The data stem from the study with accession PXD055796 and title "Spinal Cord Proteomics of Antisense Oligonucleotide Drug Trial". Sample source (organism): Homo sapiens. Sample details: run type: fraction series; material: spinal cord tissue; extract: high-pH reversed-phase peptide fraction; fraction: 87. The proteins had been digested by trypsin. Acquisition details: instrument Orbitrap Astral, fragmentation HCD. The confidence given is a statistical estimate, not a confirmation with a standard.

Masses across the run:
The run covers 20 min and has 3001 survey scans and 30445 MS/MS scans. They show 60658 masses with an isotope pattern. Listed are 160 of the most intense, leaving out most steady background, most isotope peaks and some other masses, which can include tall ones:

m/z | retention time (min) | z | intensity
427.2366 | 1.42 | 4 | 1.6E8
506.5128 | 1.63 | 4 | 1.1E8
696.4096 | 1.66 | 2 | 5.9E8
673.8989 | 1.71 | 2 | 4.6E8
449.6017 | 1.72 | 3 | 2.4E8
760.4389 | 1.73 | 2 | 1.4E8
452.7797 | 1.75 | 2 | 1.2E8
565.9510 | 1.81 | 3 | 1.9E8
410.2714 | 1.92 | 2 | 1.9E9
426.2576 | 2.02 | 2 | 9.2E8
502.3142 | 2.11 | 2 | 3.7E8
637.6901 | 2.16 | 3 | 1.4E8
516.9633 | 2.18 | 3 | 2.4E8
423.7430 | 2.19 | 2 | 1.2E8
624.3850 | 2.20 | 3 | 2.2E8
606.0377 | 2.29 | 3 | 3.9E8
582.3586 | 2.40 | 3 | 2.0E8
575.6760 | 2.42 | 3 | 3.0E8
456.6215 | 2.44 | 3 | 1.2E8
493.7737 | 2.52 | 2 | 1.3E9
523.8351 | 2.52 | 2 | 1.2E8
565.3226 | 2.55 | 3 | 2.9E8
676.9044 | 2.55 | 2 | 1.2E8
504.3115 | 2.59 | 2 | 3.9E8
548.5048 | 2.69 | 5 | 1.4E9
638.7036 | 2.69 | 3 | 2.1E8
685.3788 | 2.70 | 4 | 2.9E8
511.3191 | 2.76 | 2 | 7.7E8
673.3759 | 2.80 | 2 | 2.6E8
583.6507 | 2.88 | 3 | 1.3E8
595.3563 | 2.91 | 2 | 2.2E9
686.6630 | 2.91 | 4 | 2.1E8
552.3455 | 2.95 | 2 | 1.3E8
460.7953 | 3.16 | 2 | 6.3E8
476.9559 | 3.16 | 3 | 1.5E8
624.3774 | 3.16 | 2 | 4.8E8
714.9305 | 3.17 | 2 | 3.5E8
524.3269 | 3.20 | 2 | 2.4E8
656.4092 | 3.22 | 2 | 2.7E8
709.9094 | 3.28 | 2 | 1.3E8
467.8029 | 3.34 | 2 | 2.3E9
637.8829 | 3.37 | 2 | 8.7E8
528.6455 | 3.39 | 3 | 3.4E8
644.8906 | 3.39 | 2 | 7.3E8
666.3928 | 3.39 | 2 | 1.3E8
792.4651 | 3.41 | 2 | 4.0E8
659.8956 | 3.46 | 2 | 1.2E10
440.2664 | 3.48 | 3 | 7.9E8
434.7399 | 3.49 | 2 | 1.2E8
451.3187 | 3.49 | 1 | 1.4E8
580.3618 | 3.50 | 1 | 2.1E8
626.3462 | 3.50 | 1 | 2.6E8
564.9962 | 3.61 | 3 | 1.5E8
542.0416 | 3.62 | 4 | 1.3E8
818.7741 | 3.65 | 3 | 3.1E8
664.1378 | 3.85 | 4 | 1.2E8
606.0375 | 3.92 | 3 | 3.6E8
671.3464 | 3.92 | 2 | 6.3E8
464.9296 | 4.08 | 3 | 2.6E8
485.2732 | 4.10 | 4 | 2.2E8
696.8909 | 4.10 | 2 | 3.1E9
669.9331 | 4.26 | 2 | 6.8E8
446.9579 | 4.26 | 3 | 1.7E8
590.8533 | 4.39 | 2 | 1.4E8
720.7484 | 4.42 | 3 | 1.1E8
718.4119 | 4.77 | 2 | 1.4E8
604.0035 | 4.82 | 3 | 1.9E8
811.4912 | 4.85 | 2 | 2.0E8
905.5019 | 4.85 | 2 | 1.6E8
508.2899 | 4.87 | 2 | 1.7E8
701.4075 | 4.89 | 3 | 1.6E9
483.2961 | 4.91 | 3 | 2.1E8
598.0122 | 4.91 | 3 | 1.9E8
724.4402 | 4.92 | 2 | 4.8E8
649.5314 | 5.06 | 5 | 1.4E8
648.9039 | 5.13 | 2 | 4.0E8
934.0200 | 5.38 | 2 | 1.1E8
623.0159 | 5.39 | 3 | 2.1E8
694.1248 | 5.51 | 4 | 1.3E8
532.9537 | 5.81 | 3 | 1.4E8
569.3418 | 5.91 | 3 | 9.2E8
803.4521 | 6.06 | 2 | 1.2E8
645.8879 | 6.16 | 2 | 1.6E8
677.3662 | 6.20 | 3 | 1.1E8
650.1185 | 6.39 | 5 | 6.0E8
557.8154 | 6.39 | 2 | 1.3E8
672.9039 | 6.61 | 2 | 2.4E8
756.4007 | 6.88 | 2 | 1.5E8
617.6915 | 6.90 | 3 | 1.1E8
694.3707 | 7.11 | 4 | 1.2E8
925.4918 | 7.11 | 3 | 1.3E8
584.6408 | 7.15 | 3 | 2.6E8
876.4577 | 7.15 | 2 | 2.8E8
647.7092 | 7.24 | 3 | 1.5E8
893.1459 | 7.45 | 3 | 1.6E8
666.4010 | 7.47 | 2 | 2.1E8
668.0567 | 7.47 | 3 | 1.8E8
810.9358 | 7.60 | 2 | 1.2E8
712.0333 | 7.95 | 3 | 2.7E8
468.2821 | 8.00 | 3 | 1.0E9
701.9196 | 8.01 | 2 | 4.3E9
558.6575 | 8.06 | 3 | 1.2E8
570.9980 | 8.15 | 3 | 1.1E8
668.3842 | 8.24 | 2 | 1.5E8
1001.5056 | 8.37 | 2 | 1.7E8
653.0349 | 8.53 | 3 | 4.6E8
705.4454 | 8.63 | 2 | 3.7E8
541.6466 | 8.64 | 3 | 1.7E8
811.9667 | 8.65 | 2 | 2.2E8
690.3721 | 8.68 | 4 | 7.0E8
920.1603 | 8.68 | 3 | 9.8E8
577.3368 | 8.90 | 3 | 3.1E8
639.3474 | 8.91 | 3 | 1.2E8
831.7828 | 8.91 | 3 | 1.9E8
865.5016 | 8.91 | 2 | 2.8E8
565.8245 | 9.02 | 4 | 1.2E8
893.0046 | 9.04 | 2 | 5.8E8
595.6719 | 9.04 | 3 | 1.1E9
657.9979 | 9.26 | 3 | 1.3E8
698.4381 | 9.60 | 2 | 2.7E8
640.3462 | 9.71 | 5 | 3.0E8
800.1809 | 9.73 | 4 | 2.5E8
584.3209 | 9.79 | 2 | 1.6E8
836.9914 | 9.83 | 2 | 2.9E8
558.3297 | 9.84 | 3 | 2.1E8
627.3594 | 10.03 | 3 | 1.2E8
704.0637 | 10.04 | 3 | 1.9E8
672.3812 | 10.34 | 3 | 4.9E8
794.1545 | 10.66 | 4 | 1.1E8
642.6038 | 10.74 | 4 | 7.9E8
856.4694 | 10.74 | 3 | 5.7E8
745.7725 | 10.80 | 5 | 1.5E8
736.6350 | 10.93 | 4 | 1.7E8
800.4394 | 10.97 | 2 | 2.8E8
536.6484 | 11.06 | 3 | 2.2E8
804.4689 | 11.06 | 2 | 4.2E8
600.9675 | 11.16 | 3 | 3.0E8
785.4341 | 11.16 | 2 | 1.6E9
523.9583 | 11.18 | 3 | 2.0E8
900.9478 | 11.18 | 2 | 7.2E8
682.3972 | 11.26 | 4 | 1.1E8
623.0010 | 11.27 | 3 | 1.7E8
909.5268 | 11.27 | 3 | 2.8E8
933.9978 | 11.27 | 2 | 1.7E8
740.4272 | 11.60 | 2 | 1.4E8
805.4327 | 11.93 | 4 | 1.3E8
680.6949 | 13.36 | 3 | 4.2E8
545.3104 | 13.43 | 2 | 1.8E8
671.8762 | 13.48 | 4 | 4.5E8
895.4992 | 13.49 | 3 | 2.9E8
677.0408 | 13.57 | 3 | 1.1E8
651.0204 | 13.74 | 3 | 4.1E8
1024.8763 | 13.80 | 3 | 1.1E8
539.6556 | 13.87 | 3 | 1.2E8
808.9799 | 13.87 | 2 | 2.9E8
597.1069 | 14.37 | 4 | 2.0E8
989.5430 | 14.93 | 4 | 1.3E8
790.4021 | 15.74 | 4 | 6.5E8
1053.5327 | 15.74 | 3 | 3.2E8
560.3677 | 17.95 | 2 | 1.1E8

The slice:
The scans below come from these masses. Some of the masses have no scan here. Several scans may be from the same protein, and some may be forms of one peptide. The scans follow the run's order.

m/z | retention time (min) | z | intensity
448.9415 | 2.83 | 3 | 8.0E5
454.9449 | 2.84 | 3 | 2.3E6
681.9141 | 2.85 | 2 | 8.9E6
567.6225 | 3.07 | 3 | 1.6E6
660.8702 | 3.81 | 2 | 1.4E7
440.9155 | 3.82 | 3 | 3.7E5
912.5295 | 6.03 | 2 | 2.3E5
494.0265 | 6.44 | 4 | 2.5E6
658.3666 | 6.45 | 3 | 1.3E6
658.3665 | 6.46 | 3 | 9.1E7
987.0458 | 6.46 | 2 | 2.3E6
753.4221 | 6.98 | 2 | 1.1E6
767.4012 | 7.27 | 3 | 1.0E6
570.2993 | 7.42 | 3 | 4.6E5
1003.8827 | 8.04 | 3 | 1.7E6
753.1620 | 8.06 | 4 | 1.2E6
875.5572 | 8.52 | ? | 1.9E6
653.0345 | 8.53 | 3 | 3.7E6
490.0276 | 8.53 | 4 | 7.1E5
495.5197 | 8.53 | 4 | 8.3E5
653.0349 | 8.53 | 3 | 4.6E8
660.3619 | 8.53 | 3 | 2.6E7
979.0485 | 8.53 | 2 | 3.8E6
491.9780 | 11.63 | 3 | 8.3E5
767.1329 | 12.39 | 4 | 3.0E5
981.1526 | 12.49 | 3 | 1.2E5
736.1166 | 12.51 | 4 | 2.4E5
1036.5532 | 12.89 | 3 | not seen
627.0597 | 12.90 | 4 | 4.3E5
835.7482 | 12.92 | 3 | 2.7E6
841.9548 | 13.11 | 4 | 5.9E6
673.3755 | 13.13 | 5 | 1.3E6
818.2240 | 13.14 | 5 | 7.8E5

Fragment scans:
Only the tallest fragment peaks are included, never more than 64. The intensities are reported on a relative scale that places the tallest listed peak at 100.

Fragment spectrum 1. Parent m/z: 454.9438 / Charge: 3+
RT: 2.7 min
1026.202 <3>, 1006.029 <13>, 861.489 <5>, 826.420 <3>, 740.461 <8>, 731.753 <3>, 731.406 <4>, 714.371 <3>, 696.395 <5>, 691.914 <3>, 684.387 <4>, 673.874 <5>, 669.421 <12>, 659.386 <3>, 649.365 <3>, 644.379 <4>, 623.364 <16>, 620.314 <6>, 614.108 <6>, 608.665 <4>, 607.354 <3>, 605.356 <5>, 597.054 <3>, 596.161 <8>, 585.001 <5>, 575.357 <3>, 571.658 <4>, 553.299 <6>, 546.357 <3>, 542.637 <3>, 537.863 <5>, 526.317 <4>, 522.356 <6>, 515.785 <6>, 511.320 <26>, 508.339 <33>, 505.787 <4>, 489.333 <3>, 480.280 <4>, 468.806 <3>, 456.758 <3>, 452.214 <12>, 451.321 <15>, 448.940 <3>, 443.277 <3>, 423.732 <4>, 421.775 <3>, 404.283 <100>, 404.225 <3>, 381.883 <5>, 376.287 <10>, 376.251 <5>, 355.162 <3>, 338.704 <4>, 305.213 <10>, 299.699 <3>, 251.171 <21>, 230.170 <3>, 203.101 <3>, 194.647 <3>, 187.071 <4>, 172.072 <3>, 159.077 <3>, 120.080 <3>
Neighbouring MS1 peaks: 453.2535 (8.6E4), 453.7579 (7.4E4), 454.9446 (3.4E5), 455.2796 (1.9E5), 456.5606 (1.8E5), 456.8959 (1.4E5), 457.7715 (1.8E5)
Matches:
1. (tmtpro)-VPPAADGK(tmtpro) (confidence 95%)
From: Cell cycle exit and neuronal differentiation protein 1 (CEND1, Q8N111)
Peak assignments: b_1 at 404.283, y_2 at 508.339, y_3 at 623.364, y_1 at 451.321, PPAAD internal at 452.214, b_4 at 669.421, a_1 at 376.287, tag ion at 305.213, b_5 at 740.461, y_3-H2O at 605.356, y_4-H2O²⁺ at 338.704, y_7²⁺ at 480.280, AD internal at 187.071, p-H2O³⁺ at 448.940, PAAD internal at 355.162, AD-CO internal at 159.077

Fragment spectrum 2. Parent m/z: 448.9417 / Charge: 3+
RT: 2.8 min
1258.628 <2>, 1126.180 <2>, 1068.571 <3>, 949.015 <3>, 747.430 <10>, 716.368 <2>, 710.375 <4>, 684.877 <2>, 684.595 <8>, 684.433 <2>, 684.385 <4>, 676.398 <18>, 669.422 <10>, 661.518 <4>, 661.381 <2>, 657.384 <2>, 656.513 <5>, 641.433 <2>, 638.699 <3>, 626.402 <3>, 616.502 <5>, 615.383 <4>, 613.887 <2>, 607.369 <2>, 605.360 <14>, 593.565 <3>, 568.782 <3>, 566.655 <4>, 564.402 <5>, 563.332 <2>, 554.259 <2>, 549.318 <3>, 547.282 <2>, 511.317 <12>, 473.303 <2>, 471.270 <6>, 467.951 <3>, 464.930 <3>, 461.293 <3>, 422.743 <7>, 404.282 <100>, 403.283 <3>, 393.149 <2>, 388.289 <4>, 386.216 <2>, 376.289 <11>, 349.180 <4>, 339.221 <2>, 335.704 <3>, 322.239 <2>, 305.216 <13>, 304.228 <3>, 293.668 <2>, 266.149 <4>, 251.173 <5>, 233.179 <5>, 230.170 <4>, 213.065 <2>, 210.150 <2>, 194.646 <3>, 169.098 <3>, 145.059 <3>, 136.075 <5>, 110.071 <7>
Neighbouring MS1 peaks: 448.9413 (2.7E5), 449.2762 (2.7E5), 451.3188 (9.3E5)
Against scan 1, the neutral mass is about 18.01 Da lighter. Shared peaks include that scan's b_1 and b_4. Moved by the same mass, divided by the ion's charge: that scan's y_3 to 605.360, y_7²⁺ to 471.270.
Matches:
1. (tmtpro)-VPPAAD(-h2o)GK(tmtpro) (confidence 80%)
From: Cell cycle exit and neuronal differentiation protein 1 (CEND1, Q8N111), if the peptide is right
Peak assignments: b_1 at 404.282, y_4 at 676.398, y_3 at 605.360, tag ion at 305.216, a_1 at 376.289, y_5 at 747.430, b_4 at 669.422, y_6²⁺ at 422.743, y_7²⁺ at 471.270, PPA internal at 266.149, PA internal at 169.098, a_4 at 641.433

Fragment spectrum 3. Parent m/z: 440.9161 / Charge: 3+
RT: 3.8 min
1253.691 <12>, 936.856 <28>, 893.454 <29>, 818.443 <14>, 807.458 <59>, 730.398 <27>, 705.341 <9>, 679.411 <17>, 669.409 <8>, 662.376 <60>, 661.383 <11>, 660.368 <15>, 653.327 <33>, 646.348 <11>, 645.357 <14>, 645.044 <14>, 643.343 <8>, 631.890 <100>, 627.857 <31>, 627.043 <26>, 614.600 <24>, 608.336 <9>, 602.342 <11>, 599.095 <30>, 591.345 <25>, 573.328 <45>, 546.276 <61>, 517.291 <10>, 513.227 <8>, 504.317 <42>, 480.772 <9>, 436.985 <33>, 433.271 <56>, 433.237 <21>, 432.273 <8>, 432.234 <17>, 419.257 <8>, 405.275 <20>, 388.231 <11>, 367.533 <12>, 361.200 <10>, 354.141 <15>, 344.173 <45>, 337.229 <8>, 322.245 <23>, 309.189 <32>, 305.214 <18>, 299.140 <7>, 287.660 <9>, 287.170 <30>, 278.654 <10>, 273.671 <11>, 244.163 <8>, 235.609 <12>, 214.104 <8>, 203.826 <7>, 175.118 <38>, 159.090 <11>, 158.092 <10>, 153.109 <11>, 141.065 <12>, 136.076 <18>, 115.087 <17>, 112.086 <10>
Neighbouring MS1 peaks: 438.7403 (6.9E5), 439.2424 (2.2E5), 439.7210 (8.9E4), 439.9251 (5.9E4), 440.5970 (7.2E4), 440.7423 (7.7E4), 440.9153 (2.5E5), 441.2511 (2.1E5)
Matches:
1. (tmtpro)-QASALNAWR (confidence 99%)
From: Fructose-bisphosphate aldolase C (ALDOC, P09972)
Peak assignments: y_4 at 546.276, b_4 at 662.376, b_1 at 433.271, b_3-H2O at 573.328, y_2-NH3 at 344.173, y_1 at 175.118, y_6 at 730.398, b_3 at 591.345, a_1 at 405.275, tag ion at 305.214, y_3 at 432.234, b_4-NH3 at 645.357, immonium W at 159.090, immonium R-NH3 at 112.086, y_1-NH3 at 158.092, y_2 at 361.200

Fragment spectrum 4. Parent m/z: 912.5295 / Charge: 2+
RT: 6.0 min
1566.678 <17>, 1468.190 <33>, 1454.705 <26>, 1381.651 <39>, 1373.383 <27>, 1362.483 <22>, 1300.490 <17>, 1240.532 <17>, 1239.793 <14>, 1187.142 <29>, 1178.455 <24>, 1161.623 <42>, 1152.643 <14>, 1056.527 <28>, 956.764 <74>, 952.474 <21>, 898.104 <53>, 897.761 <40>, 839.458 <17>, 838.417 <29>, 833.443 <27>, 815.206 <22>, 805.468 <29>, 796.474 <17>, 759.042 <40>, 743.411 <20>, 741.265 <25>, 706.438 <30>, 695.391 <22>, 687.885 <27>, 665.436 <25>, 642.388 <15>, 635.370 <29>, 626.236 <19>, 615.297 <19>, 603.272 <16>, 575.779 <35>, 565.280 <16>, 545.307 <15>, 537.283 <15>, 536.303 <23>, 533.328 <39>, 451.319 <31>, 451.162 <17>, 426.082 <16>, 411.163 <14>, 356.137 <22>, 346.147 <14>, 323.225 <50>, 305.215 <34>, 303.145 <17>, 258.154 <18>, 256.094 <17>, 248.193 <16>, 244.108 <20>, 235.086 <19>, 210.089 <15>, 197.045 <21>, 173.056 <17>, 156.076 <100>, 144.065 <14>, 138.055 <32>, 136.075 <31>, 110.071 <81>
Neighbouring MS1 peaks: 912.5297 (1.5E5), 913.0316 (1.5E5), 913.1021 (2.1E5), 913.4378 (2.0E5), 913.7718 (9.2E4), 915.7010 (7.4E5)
Matches:
1. (tmtpro)-IDHYVVEVNK(tmtpro) (confidence 90%)
From: Rabenosyn-5 (RBSN, Q9H1K0)
Peak assignments: immonium H at 110.071, b_2 at 533.328, tag ion at 305.215, immonium Y at 136.075, y_1 at 451.319, b_4 at 833.443, a_3 at 642.388

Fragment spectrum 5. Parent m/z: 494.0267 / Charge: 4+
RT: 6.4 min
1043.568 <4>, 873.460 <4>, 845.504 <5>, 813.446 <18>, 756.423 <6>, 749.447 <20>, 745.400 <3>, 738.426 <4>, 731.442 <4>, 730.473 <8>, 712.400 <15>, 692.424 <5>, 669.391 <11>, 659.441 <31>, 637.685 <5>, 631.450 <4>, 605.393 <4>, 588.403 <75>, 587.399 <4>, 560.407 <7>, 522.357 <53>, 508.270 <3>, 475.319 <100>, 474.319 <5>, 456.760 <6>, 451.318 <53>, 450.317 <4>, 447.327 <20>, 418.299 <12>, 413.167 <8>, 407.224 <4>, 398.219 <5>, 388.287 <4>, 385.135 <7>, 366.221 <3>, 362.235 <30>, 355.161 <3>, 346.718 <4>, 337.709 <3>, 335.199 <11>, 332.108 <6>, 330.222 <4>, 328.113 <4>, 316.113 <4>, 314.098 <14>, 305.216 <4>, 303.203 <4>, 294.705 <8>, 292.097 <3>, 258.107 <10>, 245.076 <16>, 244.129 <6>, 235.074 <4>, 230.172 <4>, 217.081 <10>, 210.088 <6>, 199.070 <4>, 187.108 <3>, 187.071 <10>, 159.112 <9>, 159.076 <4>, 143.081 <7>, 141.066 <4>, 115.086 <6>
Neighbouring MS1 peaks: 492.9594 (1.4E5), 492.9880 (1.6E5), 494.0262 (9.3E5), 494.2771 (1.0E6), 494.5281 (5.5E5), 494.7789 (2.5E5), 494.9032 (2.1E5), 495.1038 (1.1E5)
Matches:
1. (tmtpro)-GILAADESVGSM(ox)AK(tmtpro) (confidence 99%)
From: Fructose-bisphosphate aldolase C (ALDOC, P09972)
Peak assignments: b_2 at 475.319, b_3 at 588.403, y_2 at 522.357, y_1 at 451.318, b_4 at 659.441, b_1 at 362.235, a_2 at 447.327, y_5-CH4SO at 749.447, y_5 at 813.446, DE internal at 245.076, DES-H2O internal at 314.098, y_3 at 669.391, y_3²⁺ at 335.199, AAD internal at 258.107, ES internal at 217.081, AD internal at 187.071, SV-CO internal at 159.112, b_5 at 730.473, AA internal at 143.081, a_3 at 560.407, DES internal at 332.108, AA-CO internal at 115.086, y_6²⁺ at 456.760, SVG internal at 244.129, y_4 at 756.423, y_5-H2O²⁺ at 398.219, b_6 at 845.504, y_4-CH4SO at 692.424, y_3-CH4SO at 605.393, SM(ox) internal at 235.074, ADE internal at 316.113, AD-CO internal at 159.076, tag ion at 305.216, b_8-H2O at 1043.568, y_5²⁺ at 407.224, y_3-CH4SO²⁺ at 303.203, ES-H2O internal at 199.070, SV internal at 187.108, GSM(ox) internal at 292.097

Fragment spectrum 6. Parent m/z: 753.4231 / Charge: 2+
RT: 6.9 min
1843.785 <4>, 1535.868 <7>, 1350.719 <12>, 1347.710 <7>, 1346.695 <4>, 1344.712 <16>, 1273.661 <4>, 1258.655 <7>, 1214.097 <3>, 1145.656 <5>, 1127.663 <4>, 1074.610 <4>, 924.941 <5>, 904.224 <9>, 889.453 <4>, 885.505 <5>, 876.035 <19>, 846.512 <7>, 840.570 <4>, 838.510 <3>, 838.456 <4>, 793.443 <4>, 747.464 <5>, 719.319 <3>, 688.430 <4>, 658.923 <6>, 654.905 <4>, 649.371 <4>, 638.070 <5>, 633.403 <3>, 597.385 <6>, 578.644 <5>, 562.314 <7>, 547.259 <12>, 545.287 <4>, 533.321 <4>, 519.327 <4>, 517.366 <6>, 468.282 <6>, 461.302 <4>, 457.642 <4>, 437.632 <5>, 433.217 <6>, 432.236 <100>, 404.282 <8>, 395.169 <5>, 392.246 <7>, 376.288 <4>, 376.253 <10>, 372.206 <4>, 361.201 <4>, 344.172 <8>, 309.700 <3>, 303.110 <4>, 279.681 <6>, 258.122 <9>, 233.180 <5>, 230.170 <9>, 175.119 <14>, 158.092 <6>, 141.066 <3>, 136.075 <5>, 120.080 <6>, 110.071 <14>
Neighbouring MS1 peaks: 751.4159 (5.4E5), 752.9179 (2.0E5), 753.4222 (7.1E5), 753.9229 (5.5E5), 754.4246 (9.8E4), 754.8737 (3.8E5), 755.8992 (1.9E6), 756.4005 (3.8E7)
Compared with scan 3, the neutral mass is about 185.11 Da heavier. The peaks in common include that scan's y_1, y_2 and y_3.
Matches:
1. (tmtpro)-ALQASALN(deam)AWR (confidence 99%)
From: Fructose-bisphosphate aldolase C (ALDOC, P09972)
Peak assignments: y_3 at 432.236, y_1 at 175.119, y_4 at 547.259, b_1 at 376.253, y_2-NH3 at 344.172, b_6 at 846.512, y_1-NH3 at 158.092, b_9 at 1145.656, y_2 at 361.201, b_4 at 688.430, b_8 at 1074.610, y_8 at 889.453

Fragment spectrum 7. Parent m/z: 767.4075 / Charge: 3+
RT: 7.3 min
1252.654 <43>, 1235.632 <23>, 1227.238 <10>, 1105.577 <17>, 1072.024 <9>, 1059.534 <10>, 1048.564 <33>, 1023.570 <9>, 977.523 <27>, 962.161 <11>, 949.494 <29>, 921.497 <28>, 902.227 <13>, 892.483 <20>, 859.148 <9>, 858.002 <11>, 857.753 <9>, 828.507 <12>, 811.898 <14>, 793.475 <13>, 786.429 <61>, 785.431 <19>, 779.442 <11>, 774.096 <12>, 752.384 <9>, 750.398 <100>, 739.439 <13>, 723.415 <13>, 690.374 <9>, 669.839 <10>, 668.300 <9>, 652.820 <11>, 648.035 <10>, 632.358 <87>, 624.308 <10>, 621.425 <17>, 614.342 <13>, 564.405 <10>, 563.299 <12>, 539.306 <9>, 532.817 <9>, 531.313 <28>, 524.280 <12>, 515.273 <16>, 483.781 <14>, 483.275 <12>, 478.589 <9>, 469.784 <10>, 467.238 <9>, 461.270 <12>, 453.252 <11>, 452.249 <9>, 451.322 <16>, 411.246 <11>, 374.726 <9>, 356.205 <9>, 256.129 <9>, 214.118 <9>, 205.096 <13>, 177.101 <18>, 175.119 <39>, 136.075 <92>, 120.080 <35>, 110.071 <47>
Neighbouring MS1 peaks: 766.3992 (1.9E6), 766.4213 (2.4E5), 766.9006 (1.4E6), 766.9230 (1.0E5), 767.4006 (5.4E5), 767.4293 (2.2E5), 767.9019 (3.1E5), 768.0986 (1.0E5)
Matches:
1. (tmtpro)-PETPGYVGFANLPNQVHR (confidence 99%)
From: Septin-2 (SEPTIN2, Q15019)
Peak assignments: y_6 at 750.398, immonium Y at 136.075, b_3 at 632.358, b_5 at 786.429, immonium H at 110.071, b_9 at 1252.654, y_1 at 175.119, immonium F at 120.080, b_7 at 1048.564, b_6 at 949.494, a_6 at 921.497, b_2 at 531.313, y_8 at 977.523, y_11-NH3 at 1235.632, GF-CO internal at 177.101, b_8 at 1105.577, b_3-H2O at 614.342, GF internal at 205.096, y_3 at 411.246, TPG internal at 256.129, y_4 at 539.306

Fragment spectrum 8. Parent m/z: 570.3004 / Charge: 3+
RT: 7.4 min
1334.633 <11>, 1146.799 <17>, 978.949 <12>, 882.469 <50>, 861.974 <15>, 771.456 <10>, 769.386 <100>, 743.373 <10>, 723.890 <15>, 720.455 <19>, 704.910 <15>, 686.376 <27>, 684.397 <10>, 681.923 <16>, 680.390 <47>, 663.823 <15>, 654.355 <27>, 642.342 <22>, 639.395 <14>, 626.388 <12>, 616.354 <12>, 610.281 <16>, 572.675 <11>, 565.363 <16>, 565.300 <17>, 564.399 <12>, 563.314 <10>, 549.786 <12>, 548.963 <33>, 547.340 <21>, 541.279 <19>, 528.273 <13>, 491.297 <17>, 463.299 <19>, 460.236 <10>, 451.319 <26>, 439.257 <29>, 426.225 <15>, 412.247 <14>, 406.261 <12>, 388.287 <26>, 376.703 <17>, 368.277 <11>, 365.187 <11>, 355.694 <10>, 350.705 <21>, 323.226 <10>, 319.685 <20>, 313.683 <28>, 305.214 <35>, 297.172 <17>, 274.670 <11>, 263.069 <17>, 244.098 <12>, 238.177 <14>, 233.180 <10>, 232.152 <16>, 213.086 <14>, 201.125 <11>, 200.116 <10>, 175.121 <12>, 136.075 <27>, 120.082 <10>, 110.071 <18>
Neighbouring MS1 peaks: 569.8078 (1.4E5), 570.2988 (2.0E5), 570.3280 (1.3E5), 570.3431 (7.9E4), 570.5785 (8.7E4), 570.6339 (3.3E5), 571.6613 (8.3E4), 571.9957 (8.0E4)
Matches:
1. (tmtpro)-WYDLM(ox)DNK(tmtpro) (confidence 99%)
From: Extended synaptotagmin-1 (ESYT1, Q9BSJ8)
Peak assignments: b_3 at 769.386, b_4 at 882.469, y_3 at 680.390, tag ion at 305.214, immonium Y at 136.075, b_2 at 654.355, y_1 at 451.319, a_1 at 463.299, b_1 at 491.297, y_2 at 565.363, y_6²⁺ at 528.273, y_2-NH3²⁺ at 274.670

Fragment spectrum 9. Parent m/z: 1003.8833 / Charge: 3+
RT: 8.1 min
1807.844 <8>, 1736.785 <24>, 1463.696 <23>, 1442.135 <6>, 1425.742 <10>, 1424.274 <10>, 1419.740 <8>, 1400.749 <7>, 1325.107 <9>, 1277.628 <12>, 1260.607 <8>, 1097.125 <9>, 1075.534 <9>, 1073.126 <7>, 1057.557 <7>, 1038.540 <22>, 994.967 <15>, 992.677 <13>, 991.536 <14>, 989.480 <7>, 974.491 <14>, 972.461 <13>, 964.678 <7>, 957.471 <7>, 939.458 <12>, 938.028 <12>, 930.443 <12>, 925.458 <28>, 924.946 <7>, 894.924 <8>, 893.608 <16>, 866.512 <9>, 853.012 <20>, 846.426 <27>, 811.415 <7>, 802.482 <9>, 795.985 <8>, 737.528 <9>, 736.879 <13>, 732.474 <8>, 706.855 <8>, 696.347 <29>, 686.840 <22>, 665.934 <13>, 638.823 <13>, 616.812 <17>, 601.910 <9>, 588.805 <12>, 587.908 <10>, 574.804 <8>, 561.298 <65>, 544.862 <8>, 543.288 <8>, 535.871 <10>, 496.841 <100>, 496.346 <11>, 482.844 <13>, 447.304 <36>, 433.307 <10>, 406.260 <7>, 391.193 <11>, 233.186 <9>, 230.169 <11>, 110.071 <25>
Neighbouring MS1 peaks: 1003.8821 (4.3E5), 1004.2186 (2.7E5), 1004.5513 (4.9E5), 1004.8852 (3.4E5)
Matches:
1. (tmtpro)-K(tmtpro)GVVPLAGTDGETTTQGLDGLSER (confidence 99%)
From: Fructose-bisphosphate aldolase C (ALDOC, P09972)
Peak assignments: b_4²⁺ at 496.841, y_5 at 561.298, b_3²⁺ at 447.304, y_8 at 846.426, y_17 at 1736.785, y_14 at 1463.696, b_3 at 893.608, y_9 at 974.491, b_4 at 992.677, b_8²⁺ at 665.934, y_11²⁺ at 588.805, y_12 at 1277.628, y_3 at 391.193, b_6²⁺ at 601.910, b_1 at 737.528, b_11²⁺ at 802.482, y_10 at 1075.534, y_5-H2O at 543.288, y_18 at 1807.844, y_12-NH3 at 1260.607, y_9-NH3 at 957.471, a_4 at 964.678

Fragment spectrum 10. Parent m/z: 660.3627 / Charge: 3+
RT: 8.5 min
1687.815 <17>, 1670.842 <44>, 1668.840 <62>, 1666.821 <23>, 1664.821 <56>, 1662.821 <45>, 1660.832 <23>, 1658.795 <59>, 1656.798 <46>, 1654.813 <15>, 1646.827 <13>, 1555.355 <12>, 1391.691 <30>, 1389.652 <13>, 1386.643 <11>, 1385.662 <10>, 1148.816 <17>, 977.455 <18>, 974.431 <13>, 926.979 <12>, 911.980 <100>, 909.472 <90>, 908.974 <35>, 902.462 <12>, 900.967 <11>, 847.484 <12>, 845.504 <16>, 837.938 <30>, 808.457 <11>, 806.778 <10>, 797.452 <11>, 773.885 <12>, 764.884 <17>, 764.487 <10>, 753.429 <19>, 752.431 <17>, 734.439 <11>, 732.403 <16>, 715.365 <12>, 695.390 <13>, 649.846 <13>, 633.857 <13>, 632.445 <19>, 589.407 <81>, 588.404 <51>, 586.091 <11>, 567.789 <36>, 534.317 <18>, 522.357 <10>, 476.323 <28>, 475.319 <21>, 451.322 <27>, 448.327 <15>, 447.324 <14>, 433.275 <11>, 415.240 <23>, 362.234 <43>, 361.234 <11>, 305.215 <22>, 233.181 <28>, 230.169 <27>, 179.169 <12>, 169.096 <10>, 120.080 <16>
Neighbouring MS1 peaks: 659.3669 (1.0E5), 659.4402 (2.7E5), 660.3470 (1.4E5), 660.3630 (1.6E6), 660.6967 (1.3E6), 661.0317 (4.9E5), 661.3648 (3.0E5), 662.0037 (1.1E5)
Compared with scan 5, the neutral mass is about 5.99 Da heavier. Recurring here: that scan's b_1, b_2, b_3, b_6, y_1 and y_2.
Matches:
1. (tmtpro)-GILAADESVGSMAK(tmtpro) with a sodium ion in place of a proton (+21.982 Da); the site is not settled (confidence 90%)
From: Fructose-bisphosphate aldolase C (ALDOC, P09972)
Peak assignments: b_3 at 588.404, b_1 at 362.234, y_8²⁺ at 567.789, y_1 at 451.322, tag ion at 305.215, b_2 at 475.319, b_6 at 845.504, a_2 at 447.324, y_5 at 797.452, y_2 at 522.357

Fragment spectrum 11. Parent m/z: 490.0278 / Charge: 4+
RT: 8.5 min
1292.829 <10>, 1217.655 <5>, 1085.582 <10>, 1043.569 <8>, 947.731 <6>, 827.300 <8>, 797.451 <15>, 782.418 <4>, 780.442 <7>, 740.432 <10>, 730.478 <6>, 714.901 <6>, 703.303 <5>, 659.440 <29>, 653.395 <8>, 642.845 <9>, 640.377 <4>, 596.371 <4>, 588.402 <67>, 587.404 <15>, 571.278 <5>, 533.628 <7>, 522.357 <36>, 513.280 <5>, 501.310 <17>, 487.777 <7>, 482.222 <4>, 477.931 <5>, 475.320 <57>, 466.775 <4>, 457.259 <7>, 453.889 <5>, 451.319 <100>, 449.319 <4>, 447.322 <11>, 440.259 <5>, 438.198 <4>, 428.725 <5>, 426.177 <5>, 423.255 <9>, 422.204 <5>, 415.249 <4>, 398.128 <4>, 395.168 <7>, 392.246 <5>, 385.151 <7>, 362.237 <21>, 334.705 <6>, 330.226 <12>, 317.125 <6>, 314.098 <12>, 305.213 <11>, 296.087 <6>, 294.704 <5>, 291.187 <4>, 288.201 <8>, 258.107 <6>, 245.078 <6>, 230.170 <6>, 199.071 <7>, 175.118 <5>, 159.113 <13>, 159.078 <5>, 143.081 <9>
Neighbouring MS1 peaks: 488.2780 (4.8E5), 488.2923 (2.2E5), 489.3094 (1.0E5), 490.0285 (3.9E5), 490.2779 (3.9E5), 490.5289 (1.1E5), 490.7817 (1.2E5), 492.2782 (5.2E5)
Against scan 5, the neutral mass is about 16.00 Da lighter. Recurring here: that scan's b_1, b_2, b_3, b_4, b_5, y_1 and y_2. Moved by the same mass: scan 5's y_3 to 653.395, y_4 to 740.432, y_5 to 797.451.
Matches:
1. (tmtpro)-GILAADESVGSMAK(tmtpro) (confidence 99%)
From: Fructose-bisphosphate aldolase C (ALDOC, P09972)
Peak assignments: y_1 at 451.319, b_3 at 588.402, b_2 at 475.320, y_2 at 522.357, b_4 at 659.440, b_1 at 362.237, y_5 at 797.451, tag ion at 305.213, a_2 at 447.322, y_4 at 740.432, AA internal at 143.081, y_3 at 653.395, b_8-H2O at 1043.569, DE internal at 245.078, AAD internal at 258.107, b_5 at 730.478

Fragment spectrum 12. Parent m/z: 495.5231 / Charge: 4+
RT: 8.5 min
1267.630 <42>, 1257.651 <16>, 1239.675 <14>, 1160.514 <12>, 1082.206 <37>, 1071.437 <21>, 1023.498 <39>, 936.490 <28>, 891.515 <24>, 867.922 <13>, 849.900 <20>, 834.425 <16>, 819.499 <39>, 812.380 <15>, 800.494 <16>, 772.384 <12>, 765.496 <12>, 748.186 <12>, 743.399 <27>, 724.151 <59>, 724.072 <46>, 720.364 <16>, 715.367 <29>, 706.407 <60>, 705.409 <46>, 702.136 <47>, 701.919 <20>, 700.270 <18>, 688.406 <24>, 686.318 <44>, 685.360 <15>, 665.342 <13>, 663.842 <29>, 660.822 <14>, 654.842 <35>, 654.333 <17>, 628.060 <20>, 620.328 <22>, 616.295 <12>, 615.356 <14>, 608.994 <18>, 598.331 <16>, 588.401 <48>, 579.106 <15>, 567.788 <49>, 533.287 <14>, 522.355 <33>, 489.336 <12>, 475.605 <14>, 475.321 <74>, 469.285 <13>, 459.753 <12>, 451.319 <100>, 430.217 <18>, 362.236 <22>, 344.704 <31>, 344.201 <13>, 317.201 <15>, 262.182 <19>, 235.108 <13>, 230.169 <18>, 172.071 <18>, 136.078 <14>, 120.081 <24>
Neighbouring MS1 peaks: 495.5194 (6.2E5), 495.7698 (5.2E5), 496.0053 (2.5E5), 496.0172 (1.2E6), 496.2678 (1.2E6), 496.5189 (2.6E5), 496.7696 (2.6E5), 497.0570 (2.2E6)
Same neutral mass as scan 10, at another charge and at about the same time. The peaks in common include that scan's b_1, b_2, b_3, y_1, y_2 and y_8²⁺.
Matches:
1. (tmtpro)-GILAADESVGSMAK(tmtpro) + a sodium ion in place of a proton (+21.982 Da) (site open) (confidence 90%)
From: Fructose-bisphosphate aldolase C (ALDOC, P09972)
Peak assignments: y_1 at 451.319, b_2 at 475.321, y_8²⁺ at 567.788, b_3 at 588.401, y_2 at 522.355, b_1 at 362.236, y_10²⁺ at 660.822, b_10 at 1239.675, y_9-H2O²⁺ at 616.295

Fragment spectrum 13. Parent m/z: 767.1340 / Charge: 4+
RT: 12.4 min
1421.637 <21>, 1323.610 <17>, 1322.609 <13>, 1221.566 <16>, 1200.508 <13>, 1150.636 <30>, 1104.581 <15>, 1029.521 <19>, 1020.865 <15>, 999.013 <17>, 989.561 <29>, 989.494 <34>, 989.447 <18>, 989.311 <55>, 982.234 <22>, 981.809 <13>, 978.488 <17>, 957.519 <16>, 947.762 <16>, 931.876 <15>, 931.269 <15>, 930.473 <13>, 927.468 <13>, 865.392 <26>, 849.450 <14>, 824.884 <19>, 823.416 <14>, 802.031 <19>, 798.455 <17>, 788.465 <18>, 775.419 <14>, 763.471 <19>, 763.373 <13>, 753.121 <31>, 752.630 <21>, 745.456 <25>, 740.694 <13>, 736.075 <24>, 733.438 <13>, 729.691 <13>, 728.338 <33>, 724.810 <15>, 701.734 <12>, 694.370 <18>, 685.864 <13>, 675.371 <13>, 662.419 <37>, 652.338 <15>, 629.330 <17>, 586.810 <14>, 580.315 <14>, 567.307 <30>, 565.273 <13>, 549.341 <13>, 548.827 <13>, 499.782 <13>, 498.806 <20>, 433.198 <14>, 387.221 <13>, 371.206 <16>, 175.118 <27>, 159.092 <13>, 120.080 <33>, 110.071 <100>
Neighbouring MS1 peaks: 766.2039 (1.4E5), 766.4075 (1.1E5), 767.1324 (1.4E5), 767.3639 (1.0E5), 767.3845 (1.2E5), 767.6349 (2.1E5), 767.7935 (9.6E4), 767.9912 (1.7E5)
Matches:
1. (tmtpro)-MLITHMQDLQEVTQDLHYENFR (confidence 99%)
From: Septin-2 (SEPTIN2, Q15019)
Peak assignments: immonium H at 110.071, b_3 at 662.419, immonium F at 120.080, y_5 at 728.338, y_1 at 175.118, y_6 at 865.392, b_4-H2O at 745.456, b_4 at 763.471, y_19³⁺ at 802.031, b_9²⁺ at 694.370, y_10 isotope at 1323.610, b_8-NH3²⁺ at 629.330, y_7 at 978.488, y_9 at 1221.566, b_7²⁺ at 580.315, y_6²⁺ at 433.198, y_4 at 565.273, b_9-NH3²⁺ at 685.864, y_10 at 1322.609, b_2 at 549.341

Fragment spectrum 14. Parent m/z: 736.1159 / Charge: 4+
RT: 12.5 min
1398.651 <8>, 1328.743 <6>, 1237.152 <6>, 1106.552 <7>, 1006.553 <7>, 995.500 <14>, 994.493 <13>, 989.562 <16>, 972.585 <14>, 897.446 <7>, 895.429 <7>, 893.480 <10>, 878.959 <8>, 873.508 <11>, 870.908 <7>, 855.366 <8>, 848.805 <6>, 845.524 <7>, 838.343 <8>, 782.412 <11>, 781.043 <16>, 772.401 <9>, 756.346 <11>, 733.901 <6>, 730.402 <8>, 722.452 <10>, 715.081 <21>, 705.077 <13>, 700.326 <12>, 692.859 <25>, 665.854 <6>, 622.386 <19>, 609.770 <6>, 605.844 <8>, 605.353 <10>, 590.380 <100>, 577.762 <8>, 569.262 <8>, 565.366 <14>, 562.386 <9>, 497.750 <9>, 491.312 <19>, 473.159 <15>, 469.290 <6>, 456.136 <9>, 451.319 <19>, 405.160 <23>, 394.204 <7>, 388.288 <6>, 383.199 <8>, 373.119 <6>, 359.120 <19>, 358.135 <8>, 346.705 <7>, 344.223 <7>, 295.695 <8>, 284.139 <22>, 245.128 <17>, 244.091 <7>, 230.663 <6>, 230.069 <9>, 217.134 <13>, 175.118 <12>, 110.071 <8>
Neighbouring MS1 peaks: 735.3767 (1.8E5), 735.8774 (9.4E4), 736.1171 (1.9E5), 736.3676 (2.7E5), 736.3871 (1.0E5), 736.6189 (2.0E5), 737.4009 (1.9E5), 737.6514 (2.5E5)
Matches:
1. (tmtpro)-SVVPWVNDQDVPFC(cam)PDC(cam)GNK(tmtpro) (confidence 99%)
From: Rabenosyn-5 (RBSN, Q9H1K0)
Peak assignments: b_3 at 590.380, PFC(cam) internal at 405.160, b_2 at 491.312, y_3 at 622.386, y_1 at 451.319, DQD internal at 359.120, NDQD internal at 473.159, y_6 isotope at 995.500, b_6 at 972.585, y_2 at 565.366, y_6 at 994.493, b_5 at 873.508, y_4 at 782.412, y_3-NH3 at 605.353, y_6²⁺ at 497.750, a_3 at 562.386, y_7-NH3²⁺ at 569.262, y_4-NH3²⁺ at 383.199, y_7²⁺ at 577.762, NDQ internal at 358.135, y_9 at 1398.651, y_5 at 897.446, y_12²⁺ at 870.908, a_5 at 845.524, C(cam)PD internal at 373.119

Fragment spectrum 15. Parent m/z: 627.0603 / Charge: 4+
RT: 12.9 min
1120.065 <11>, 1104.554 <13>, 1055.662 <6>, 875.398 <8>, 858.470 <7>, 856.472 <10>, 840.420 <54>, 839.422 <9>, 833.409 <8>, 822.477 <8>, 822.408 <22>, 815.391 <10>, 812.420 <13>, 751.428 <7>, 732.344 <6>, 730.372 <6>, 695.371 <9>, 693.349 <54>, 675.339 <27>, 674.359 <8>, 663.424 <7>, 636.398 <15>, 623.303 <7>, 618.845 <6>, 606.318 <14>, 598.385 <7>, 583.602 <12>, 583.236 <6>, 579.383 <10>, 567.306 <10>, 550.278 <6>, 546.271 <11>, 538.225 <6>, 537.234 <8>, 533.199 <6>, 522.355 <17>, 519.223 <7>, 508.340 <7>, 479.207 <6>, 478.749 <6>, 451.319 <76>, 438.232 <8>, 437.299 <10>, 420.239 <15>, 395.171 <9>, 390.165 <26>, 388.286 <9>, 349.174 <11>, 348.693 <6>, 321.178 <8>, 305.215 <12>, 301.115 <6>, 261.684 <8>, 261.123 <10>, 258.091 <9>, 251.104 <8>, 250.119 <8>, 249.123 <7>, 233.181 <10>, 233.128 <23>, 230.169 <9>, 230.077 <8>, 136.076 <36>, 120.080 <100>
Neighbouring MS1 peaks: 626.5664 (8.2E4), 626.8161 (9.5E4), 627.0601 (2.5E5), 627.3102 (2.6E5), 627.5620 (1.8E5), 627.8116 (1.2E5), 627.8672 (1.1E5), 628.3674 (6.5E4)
Matches:
1. (tmtpro)-DWSFPYEFSYGADGGAK(tmtpro) (confidence 99%)
From: Atlastin-1 (ATL1, Q8WXF7)
Peak assignments: immonium F at 120.080, y_1 at 451.319, b_3 at 693.349, b_4 at 840.420, immonium Y at 136.076, b_3-H2O at 675.339, PYE internal at 390.165, PY-CO internal at 233.128, b_4-H2O at 822.408, y_2 at 522.355, y_4 at 636.398, b_1 at 420.239, b_2 at 606.318, a_4 at 812.420, tag ion at 305.215, y_3 at 579.383, PY internal at 261.123, y_6 at 822.477, FPYE internal at 537.234, y_2²⁺ at 261.684, DGG internal at 230.077, y_13²⁺ at 833.409, SY internal at 251.104, y_5 at 751.428, GADG internal at 301.115

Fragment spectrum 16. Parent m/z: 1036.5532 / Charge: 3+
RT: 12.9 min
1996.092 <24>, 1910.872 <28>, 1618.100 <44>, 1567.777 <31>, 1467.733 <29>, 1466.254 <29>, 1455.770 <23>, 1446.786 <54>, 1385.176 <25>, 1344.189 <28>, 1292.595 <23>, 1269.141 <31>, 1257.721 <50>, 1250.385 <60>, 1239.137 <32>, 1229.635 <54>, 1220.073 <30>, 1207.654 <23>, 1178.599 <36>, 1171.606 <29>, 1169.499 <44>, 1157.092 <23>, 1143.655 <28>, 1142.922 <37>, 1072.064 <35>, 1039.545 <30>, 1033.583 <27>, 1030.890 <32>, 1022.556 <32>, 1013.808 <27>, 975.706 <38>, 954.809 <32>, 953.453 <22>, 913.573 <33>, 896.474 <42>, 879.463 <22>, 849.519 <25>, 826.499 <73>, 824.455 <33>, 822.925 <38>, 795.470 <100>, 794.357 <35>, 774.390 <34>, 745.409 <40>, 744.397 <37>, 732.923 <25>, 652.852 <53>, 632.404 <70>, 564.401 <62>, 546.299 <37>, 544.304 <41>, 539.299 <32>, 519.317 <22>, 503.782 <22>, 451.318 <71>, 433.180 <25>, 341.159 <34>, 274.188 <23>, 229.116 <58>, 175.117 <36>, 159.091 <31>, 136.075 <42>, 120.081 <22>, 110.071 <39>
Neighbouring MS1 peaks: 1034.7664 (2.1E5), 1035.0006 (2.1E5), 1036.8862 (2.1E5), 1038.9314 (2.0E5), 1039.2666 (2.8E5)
Matches:
1. (tmtpro)-GR(cit)LYPWGVVEVENPEHNDFLK(tmtpro) (confidence 40%)
From: Septin-2 (SEPTIN2, Q15019), if the peptide is right
Peak assignments: b_4 at 795.470, y_4 at 826.499, y_1 at 451.318, b_3 at 632.404, y_2 at 564.401, y_18-H2O²⁺ at 1229.635, immonium Y at 136.075, immonium H at 110.071, PWG internal at 341.159, p-NH3³⁺ at 1030.890, y_6²⁺ at 539.299, immonium W at 159.091, y_17²⁺ at 1157.092, y_2-NH3²⁺ at 274.188, immonium F at 120.081, b_2 at 519.317

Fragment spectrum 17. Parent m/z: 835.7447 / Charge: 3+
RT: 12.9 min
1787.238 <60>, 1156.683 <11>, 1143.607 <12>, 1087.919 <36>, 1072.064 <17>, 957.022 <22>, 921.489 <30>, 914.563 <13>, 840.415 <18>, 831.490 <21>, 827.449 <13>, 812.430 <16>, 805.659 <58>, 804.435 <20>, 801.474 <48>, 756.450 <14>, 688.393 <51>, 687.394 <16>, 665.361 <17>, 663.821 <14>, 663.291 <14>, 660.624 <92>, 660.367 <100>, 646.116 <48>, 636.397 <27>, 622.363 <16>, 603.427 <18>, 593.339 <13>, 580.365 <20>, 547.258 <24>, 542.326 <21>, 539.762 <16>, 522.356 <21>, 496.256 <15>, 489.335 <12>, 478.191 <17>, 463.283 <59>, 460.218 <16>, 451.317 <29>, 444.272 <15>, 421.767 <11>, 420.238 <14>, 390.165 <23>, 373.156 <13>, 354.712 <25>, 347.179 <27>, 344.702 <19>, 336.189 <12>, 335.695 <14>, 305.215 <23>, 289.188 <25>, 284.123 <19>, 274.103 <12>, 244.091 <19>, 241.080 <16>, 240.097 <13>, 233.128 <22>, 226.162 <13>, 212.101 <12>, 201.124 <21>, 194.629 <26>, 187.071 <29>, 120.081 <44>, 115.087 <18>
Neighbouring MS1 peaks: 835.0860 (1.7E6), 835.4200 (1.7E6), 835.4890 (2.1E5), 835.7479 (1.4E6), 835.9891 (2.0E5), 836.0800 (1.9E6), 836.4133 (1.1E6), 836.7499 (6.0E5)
The same neutral mass as scan 15, in a different charge state and at about the same time. Recurring here: that scan's b_1, b_4, y_1, y_2 and y_4.
Matches:
1. (tmtpro)-DWSFPYEFSYGADGGAK(tmtpro) (confidence 90%)
From: Atlastin-1 (ATL1, Q8WXF7)
Peak assignments: immonium F at 120.081, y_1 at 451.317, y_4 at 636.397, tag ion at 305.215, y_2 at 522.356, b_4 at 840.415, b_1 at 420.238, y_1²⁺ at 226.162

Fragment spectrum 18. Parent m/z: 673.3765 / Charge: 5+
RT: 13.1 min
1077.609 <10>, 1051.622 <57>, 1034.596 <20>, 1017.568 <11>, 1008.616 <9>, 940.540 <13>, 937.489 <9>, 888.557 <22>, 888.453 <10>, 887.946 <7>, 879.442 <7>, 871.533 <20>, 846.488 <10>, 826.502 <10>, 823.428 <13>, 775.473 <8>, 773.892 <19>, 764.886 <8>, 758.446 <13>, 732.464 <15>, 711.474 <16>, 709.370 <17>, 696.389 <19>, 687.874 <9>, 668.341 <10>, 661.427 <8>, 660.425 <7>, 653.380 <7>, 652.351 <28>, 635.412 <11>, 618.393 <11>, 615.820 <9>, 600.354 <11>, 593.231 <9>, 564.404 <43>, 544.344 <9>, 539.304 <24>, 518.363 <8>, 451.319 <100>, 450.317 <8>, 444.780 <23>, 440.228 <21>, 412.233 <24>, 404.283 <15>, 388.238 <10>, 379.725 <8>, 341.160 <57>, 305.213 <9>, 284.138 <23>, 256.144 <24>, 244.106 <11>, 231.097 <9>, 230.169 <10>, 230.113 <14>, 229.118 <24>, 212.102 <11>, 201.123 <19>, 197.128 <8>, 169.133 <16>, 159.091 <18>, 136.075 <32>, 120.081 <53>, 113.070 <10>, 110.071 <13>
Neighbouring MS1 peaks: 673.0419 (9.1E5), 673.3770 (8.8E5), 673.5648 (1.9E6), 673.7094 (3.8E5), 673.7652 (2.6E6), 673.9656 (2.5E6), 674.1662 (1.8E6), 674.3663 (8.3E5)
Matches:
1. (tmtpro)-VRGRLYPWGVVEVENPEHNDFLK(tmtpro) via the M+1 peak (confidence 90%)
From: Septin-2 (SEPTIN2, Q15019)
Peak assignments: y_1 at 451.319, PWG internal at 341.160, immonium F at 120.081, y_2 at 564.404, immonium Y at 136.075, y_8²⁺ at 652.351, PW-CO internal at 256.144, VE internal at 229.118, y_6²⁺ at 539.304, PW internal at 284.138, PWGV internal at 440.228, y_10²⁺ at 773.892, VE-CO internal at 201.123, immonium W at 159.091, y_9²⁺ at 709.370, y_3 at 711.474, b_1 at 404.283, immonium H at 110.071, y_11²⁺ at 823.428, y_5 at 940.540, WG internal at 244.106, NP internal at 212.102, y_12²⁺ isotope at 888.453, PWGVVE internal at 668.341, y_6 at 1077.609, y_4 at 826.502, tag ion at 305.213, y_13²⁺ at 937.489, PEHND internal at 593.231, y_10-H2O²⁺ at 764.886, y_12-NH3²⁺ at 879.442, y_12²⁺ at 887.946

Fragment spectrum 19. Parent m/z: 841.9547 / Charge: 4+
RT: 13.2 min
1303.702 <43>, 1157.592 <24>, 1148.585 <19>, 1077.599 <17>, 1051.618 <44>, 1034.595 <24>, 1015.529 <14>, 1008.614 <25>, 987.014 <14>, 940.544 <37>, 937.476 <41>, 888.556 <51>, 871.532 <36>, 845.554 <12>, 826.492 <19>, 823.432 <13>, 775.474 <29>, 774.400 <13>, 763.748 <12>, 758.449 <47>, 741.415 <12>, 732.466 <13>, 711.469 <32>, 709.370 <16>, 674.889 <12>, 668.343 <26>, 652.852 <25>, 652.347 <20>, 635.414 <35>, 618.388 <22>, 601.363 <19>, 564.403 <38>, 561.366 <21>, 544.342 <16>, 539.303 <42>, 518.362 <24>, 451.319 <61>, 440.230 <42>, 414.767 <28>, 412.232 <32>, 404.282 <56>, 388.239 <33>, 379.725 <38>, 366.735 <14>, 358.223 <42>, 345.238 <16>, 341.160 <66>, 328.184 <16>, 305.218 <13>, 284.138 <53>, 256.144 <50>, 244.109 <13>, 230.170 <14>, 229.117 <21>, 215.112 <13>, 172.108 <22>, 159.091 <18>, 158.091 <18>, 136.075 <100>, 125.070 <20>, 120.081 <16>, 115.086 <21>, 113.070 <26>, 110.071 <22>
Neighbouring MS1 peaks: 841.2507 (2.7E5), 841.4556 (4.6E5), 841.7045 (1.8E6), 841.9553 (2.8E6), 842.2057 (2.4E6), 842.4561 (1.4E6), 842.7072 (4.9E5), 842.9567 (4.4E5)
Matches:
1. (tmtpro)-VRGRLYPWGVVEVEN(deam)PEHNDFLK(tmtpro) via the M+2 peak (confidence 60%)
2. (tmtpro)-VRGRLYPWGVVEVENPEHNDFLK(tmtpro) via the M+3 peak (confidence 30%)
The extra dalton could be deamidation or an isotope peak.
From: Septin-2 (SEPTIN2, Q15019)
Peak assignments (best match): immonium Y at 136.075, PWG internal at 341.160, y_1 at 451.319, b_1 at 404.282, y_8 at 1303.702, y_6²⁺ at 539.303, PWGV internal at 440.230, y_2 at 564.403, y_5 at 940.544, y_3 at 711.469, PWGVVE internal at 668.343, y_8²⁺ isotope at 652.852, y_17²⁺ at 1157.592, immonium H at 110.071, y_8²⁺ at 652.347, y_4 at 826.492, y_17-H2O²⁺ at 1148.585, immonium W at 159.091, y_6 at 1077.599, VVE internal at 328.184, immonium F at 120.081, y_10²⁺ at 774.400

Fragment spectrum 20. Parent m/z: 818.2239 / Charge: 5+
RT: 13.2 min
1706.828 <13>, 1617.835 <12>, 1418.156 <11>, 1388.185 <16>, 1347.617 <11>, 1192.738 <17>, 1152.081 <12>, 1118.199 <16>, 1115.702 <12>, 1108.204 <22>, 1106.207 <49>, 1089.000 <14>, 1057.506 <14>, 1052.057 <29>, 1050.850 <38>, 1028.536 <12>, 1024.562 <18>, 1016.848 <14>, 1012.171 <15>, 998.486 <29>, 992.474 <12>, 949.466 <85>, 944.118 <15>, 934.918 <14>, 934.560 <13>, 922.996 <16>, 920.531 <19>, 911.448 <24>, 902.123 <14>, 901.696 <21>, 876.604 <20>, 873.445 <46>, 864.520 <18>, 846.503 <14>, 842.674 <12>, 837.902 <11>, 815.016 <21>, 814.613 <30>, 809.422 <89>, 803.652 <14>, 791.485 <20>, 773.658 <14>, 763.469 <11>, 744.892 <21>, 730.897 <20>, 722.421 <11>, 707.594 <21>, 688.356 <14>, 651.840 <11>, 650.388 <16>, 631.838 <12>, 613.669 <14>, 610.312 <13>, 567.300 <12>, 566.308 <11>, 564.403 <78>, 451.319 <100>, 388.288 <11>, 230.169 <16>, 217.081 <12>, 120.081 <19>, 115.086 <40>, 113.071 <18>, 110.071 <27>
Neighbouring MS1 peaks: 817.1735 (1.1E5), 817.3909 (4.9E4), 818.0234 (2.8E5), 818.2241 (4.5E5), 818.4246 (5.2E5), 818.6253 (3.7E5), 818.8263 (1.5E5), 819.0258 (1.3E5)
Matches:
1. (tmtpro)-TMLITHMQDLQEVTQ(deam)DLHYENFRSERLK(tmtpro) via the M+2 peak (confidence 35%)
2. (tmtpro)-TMLITHMQDLQEVTQDLHYEN(deam)FRSERLK(tmtpro) via the M+2 peak (confidence 25%)
3. (tmtpro)-TMLITHMQDLQ(deam)EVTQDLHYENFRSERLK(tmtpro) via the M+2 peak (confidence 20%)
4. (tmtpro)-TMLITHMQDLQEVTQDLHYENFRSERLK(tmtpro) via the M+3 peak (confidence 5%)
The extra dalton could be deamidation or an isotope peak.
From: Septin-2 (SEPTIN2, Q15019)
Peak assignments (best match): y_1 at 451.319, b_21³⁺ at 949.466, y_2 at 564.403, b_12²⁺ at 873.445, b_22³⁺ at 998.486, immonium H at 110.071, b_20³⁺ at 911.448, y_24³⁺ at 1108.204, b_10²⁺ at 744.892, immonium F at 120.081, b_5 at 864.520, b_3 at 650.388, b_13²⁺ at 922.996, b_5-H2O at 846.503, b_9²⁺ at 688.356, b_17²⁺ at 1152.081, b_4 at 763.469

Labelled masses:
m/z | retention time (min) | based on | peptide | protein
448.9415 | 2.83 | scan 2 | (tmtpro)-VPPAAD(-h2o)GK(tmtpro) (uncertain) | CEND1, if the peptide is right
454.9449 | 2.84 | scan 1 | (tmtpro)-VPPAADGK(tmtpro) | CEND1
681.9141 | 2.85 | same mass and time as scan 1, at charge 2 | (tmtpro)-VPPAADGK(tmtpro) | CEND1
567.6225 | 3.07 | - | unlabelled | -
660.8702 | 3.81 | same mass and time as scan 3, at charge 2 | (tmtpro)-QASALNAWR | ALDOC
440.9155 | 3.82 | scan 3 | (tmtpro)-QASALNAWR | ALDOC
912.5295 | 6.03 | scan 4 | (tmtpro)-IDHYVVEVNK(tmtpro) | RBSN
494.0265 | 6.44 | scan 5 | (tmtpro)-GILAADESVGSM(ox)AK(tmtpro) | ALDOC
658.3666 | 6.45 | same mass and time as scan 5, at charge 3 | (tmtpro)-GILAADESVGSM(ox)AK(tmtpro) | ALDOC
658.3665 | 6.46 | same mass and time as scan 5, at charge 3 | (tmtpro)-GILAADESVGSM(ox)AK(tmtpro) | ALDOC
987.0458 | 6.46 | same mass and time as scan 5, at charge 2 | (tmtpro)-GILAADESVGSM(ox)AK(tmtpro) | ALDOC
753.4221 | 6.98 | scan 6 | (tmtpro)-ALQASALN(deam)AWR | ALDOC
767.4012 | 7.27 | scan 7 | (tmtpro)-PETPGYVGFANLPNQVHR | SEPTIN2
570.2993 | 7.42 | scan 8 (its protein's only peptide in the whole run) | (tmtpro)-WYDLM(ox)DNK(tmtpro) | ESYT1 (rests on one peptide)
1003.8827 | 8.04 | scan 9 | (tmtpro)-K(tmtpro)GVVPLAGTDGETTTQGLDGLSER | ALDOC
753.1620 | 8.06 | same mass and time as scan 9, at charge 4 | (tmtpro)-K(tmtpro)GVVPLAGTDGETTTQGLDGLSER | ALDOC
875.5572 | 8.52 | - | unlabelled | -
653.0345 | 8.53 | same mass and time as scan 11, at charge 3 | (tmtpro)-GILAADESVGSMAK(tmtpro) | ALDOC
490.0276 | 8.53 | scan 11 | (tmtpro)-GILAADESVGSMAK(tmtpro) | ALDOC
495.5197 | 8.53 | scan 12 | (tmtpro)-GILAADESVGSMAK(tmtpro) with a sodium ion in place of a proton (+21.982 Da); the site is not settled | ALDOC
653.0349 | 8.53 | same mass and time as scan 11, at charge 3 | (tmtpro)-GILAADESVGSMAK(tmtpro) | ALDOC
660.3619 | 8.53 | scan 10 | (tmtpro)-GILAADESVGSMAK(tmtpro) plus a sodium ion in place of a proton (+21.982 Da), site not determined | ALDOC
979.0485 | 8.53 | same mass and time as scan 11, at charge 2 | (tmtpro)-GILAADESVGSMAK(tmtpro) | ALDOC
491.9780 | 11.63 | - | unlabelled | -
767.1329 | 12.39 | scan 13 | (tmtpro)-MLITHMQDLQEVTQDLHYENFR | SEPTIN2
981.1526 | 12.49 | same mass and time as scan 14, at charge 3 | (tmtpro)-SVVPWVNDQDVPFC(cam)PDC(cam)GNK(tmtpro) | RBSN
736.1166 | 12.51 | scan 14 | (tmtpro)-SVVPWVNDQDVPFC(cam)PDC(cam)GNK(tmtpro) | RBSN
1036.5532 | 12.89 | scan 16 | (tmtpro)-GR(cit)LYPWGVVEVENPEHNDFLK(tmtpro) (only a guess) | SEPTIN2, if the peptide is right
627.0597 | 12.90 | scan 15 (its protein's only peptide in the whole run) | (tmtpro)-DWSFPYEFSYGADGGAK(tmtpro) | ATL1 (rests on one peptide)
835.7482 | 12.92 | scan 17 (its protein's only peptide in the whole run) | (tmtpro)-DWSFPYEFSYGADGGAK(tmtpro) | ATL1 (rests on one peptide)
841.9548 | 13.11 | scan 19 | (tmtpro)-VRGRLYPWGVVEVEN(deam)PEHNDFLK(tmtpro) via the M+2 peak (uncertain) | SEPTIN2
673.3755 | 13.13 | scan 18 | (tmtpro)-VRGRLYPWGVVEVENPEHNDFLK(tmtpro) via the M+1 peak | SEPTIN2
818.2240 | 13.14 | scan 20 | (tmtpro)-TMLITHMQDLQEVTQ(deam)DLHYENFRSERLK(tmtpro) via the M+2 peak (uncertain) | SEPTIN2

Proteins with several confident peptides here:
- Scans 3, 5, 6, 9, 10, 11 and 12: 4 peptides of Fructose-bisphosphate aldolase C (ALDOC, P09972). These scans cover residues 29-42, 111-134 and 305-315 of its 364 residues.
- Scans 4 and 14: 2 peptides of Rabenosyn-5 (RBSN, Q9H1K0). These scans cover residues 114-123 and 150-169 of its 784 residues.
- Scans 7, 13, 18, 19 and 20: 4 peptides of Septin-2 (SEPTIN2, Q15019). These scans cover residues 12-29, 253-275 and 278-305 of its 361 residues. Scan 16 may belong here too.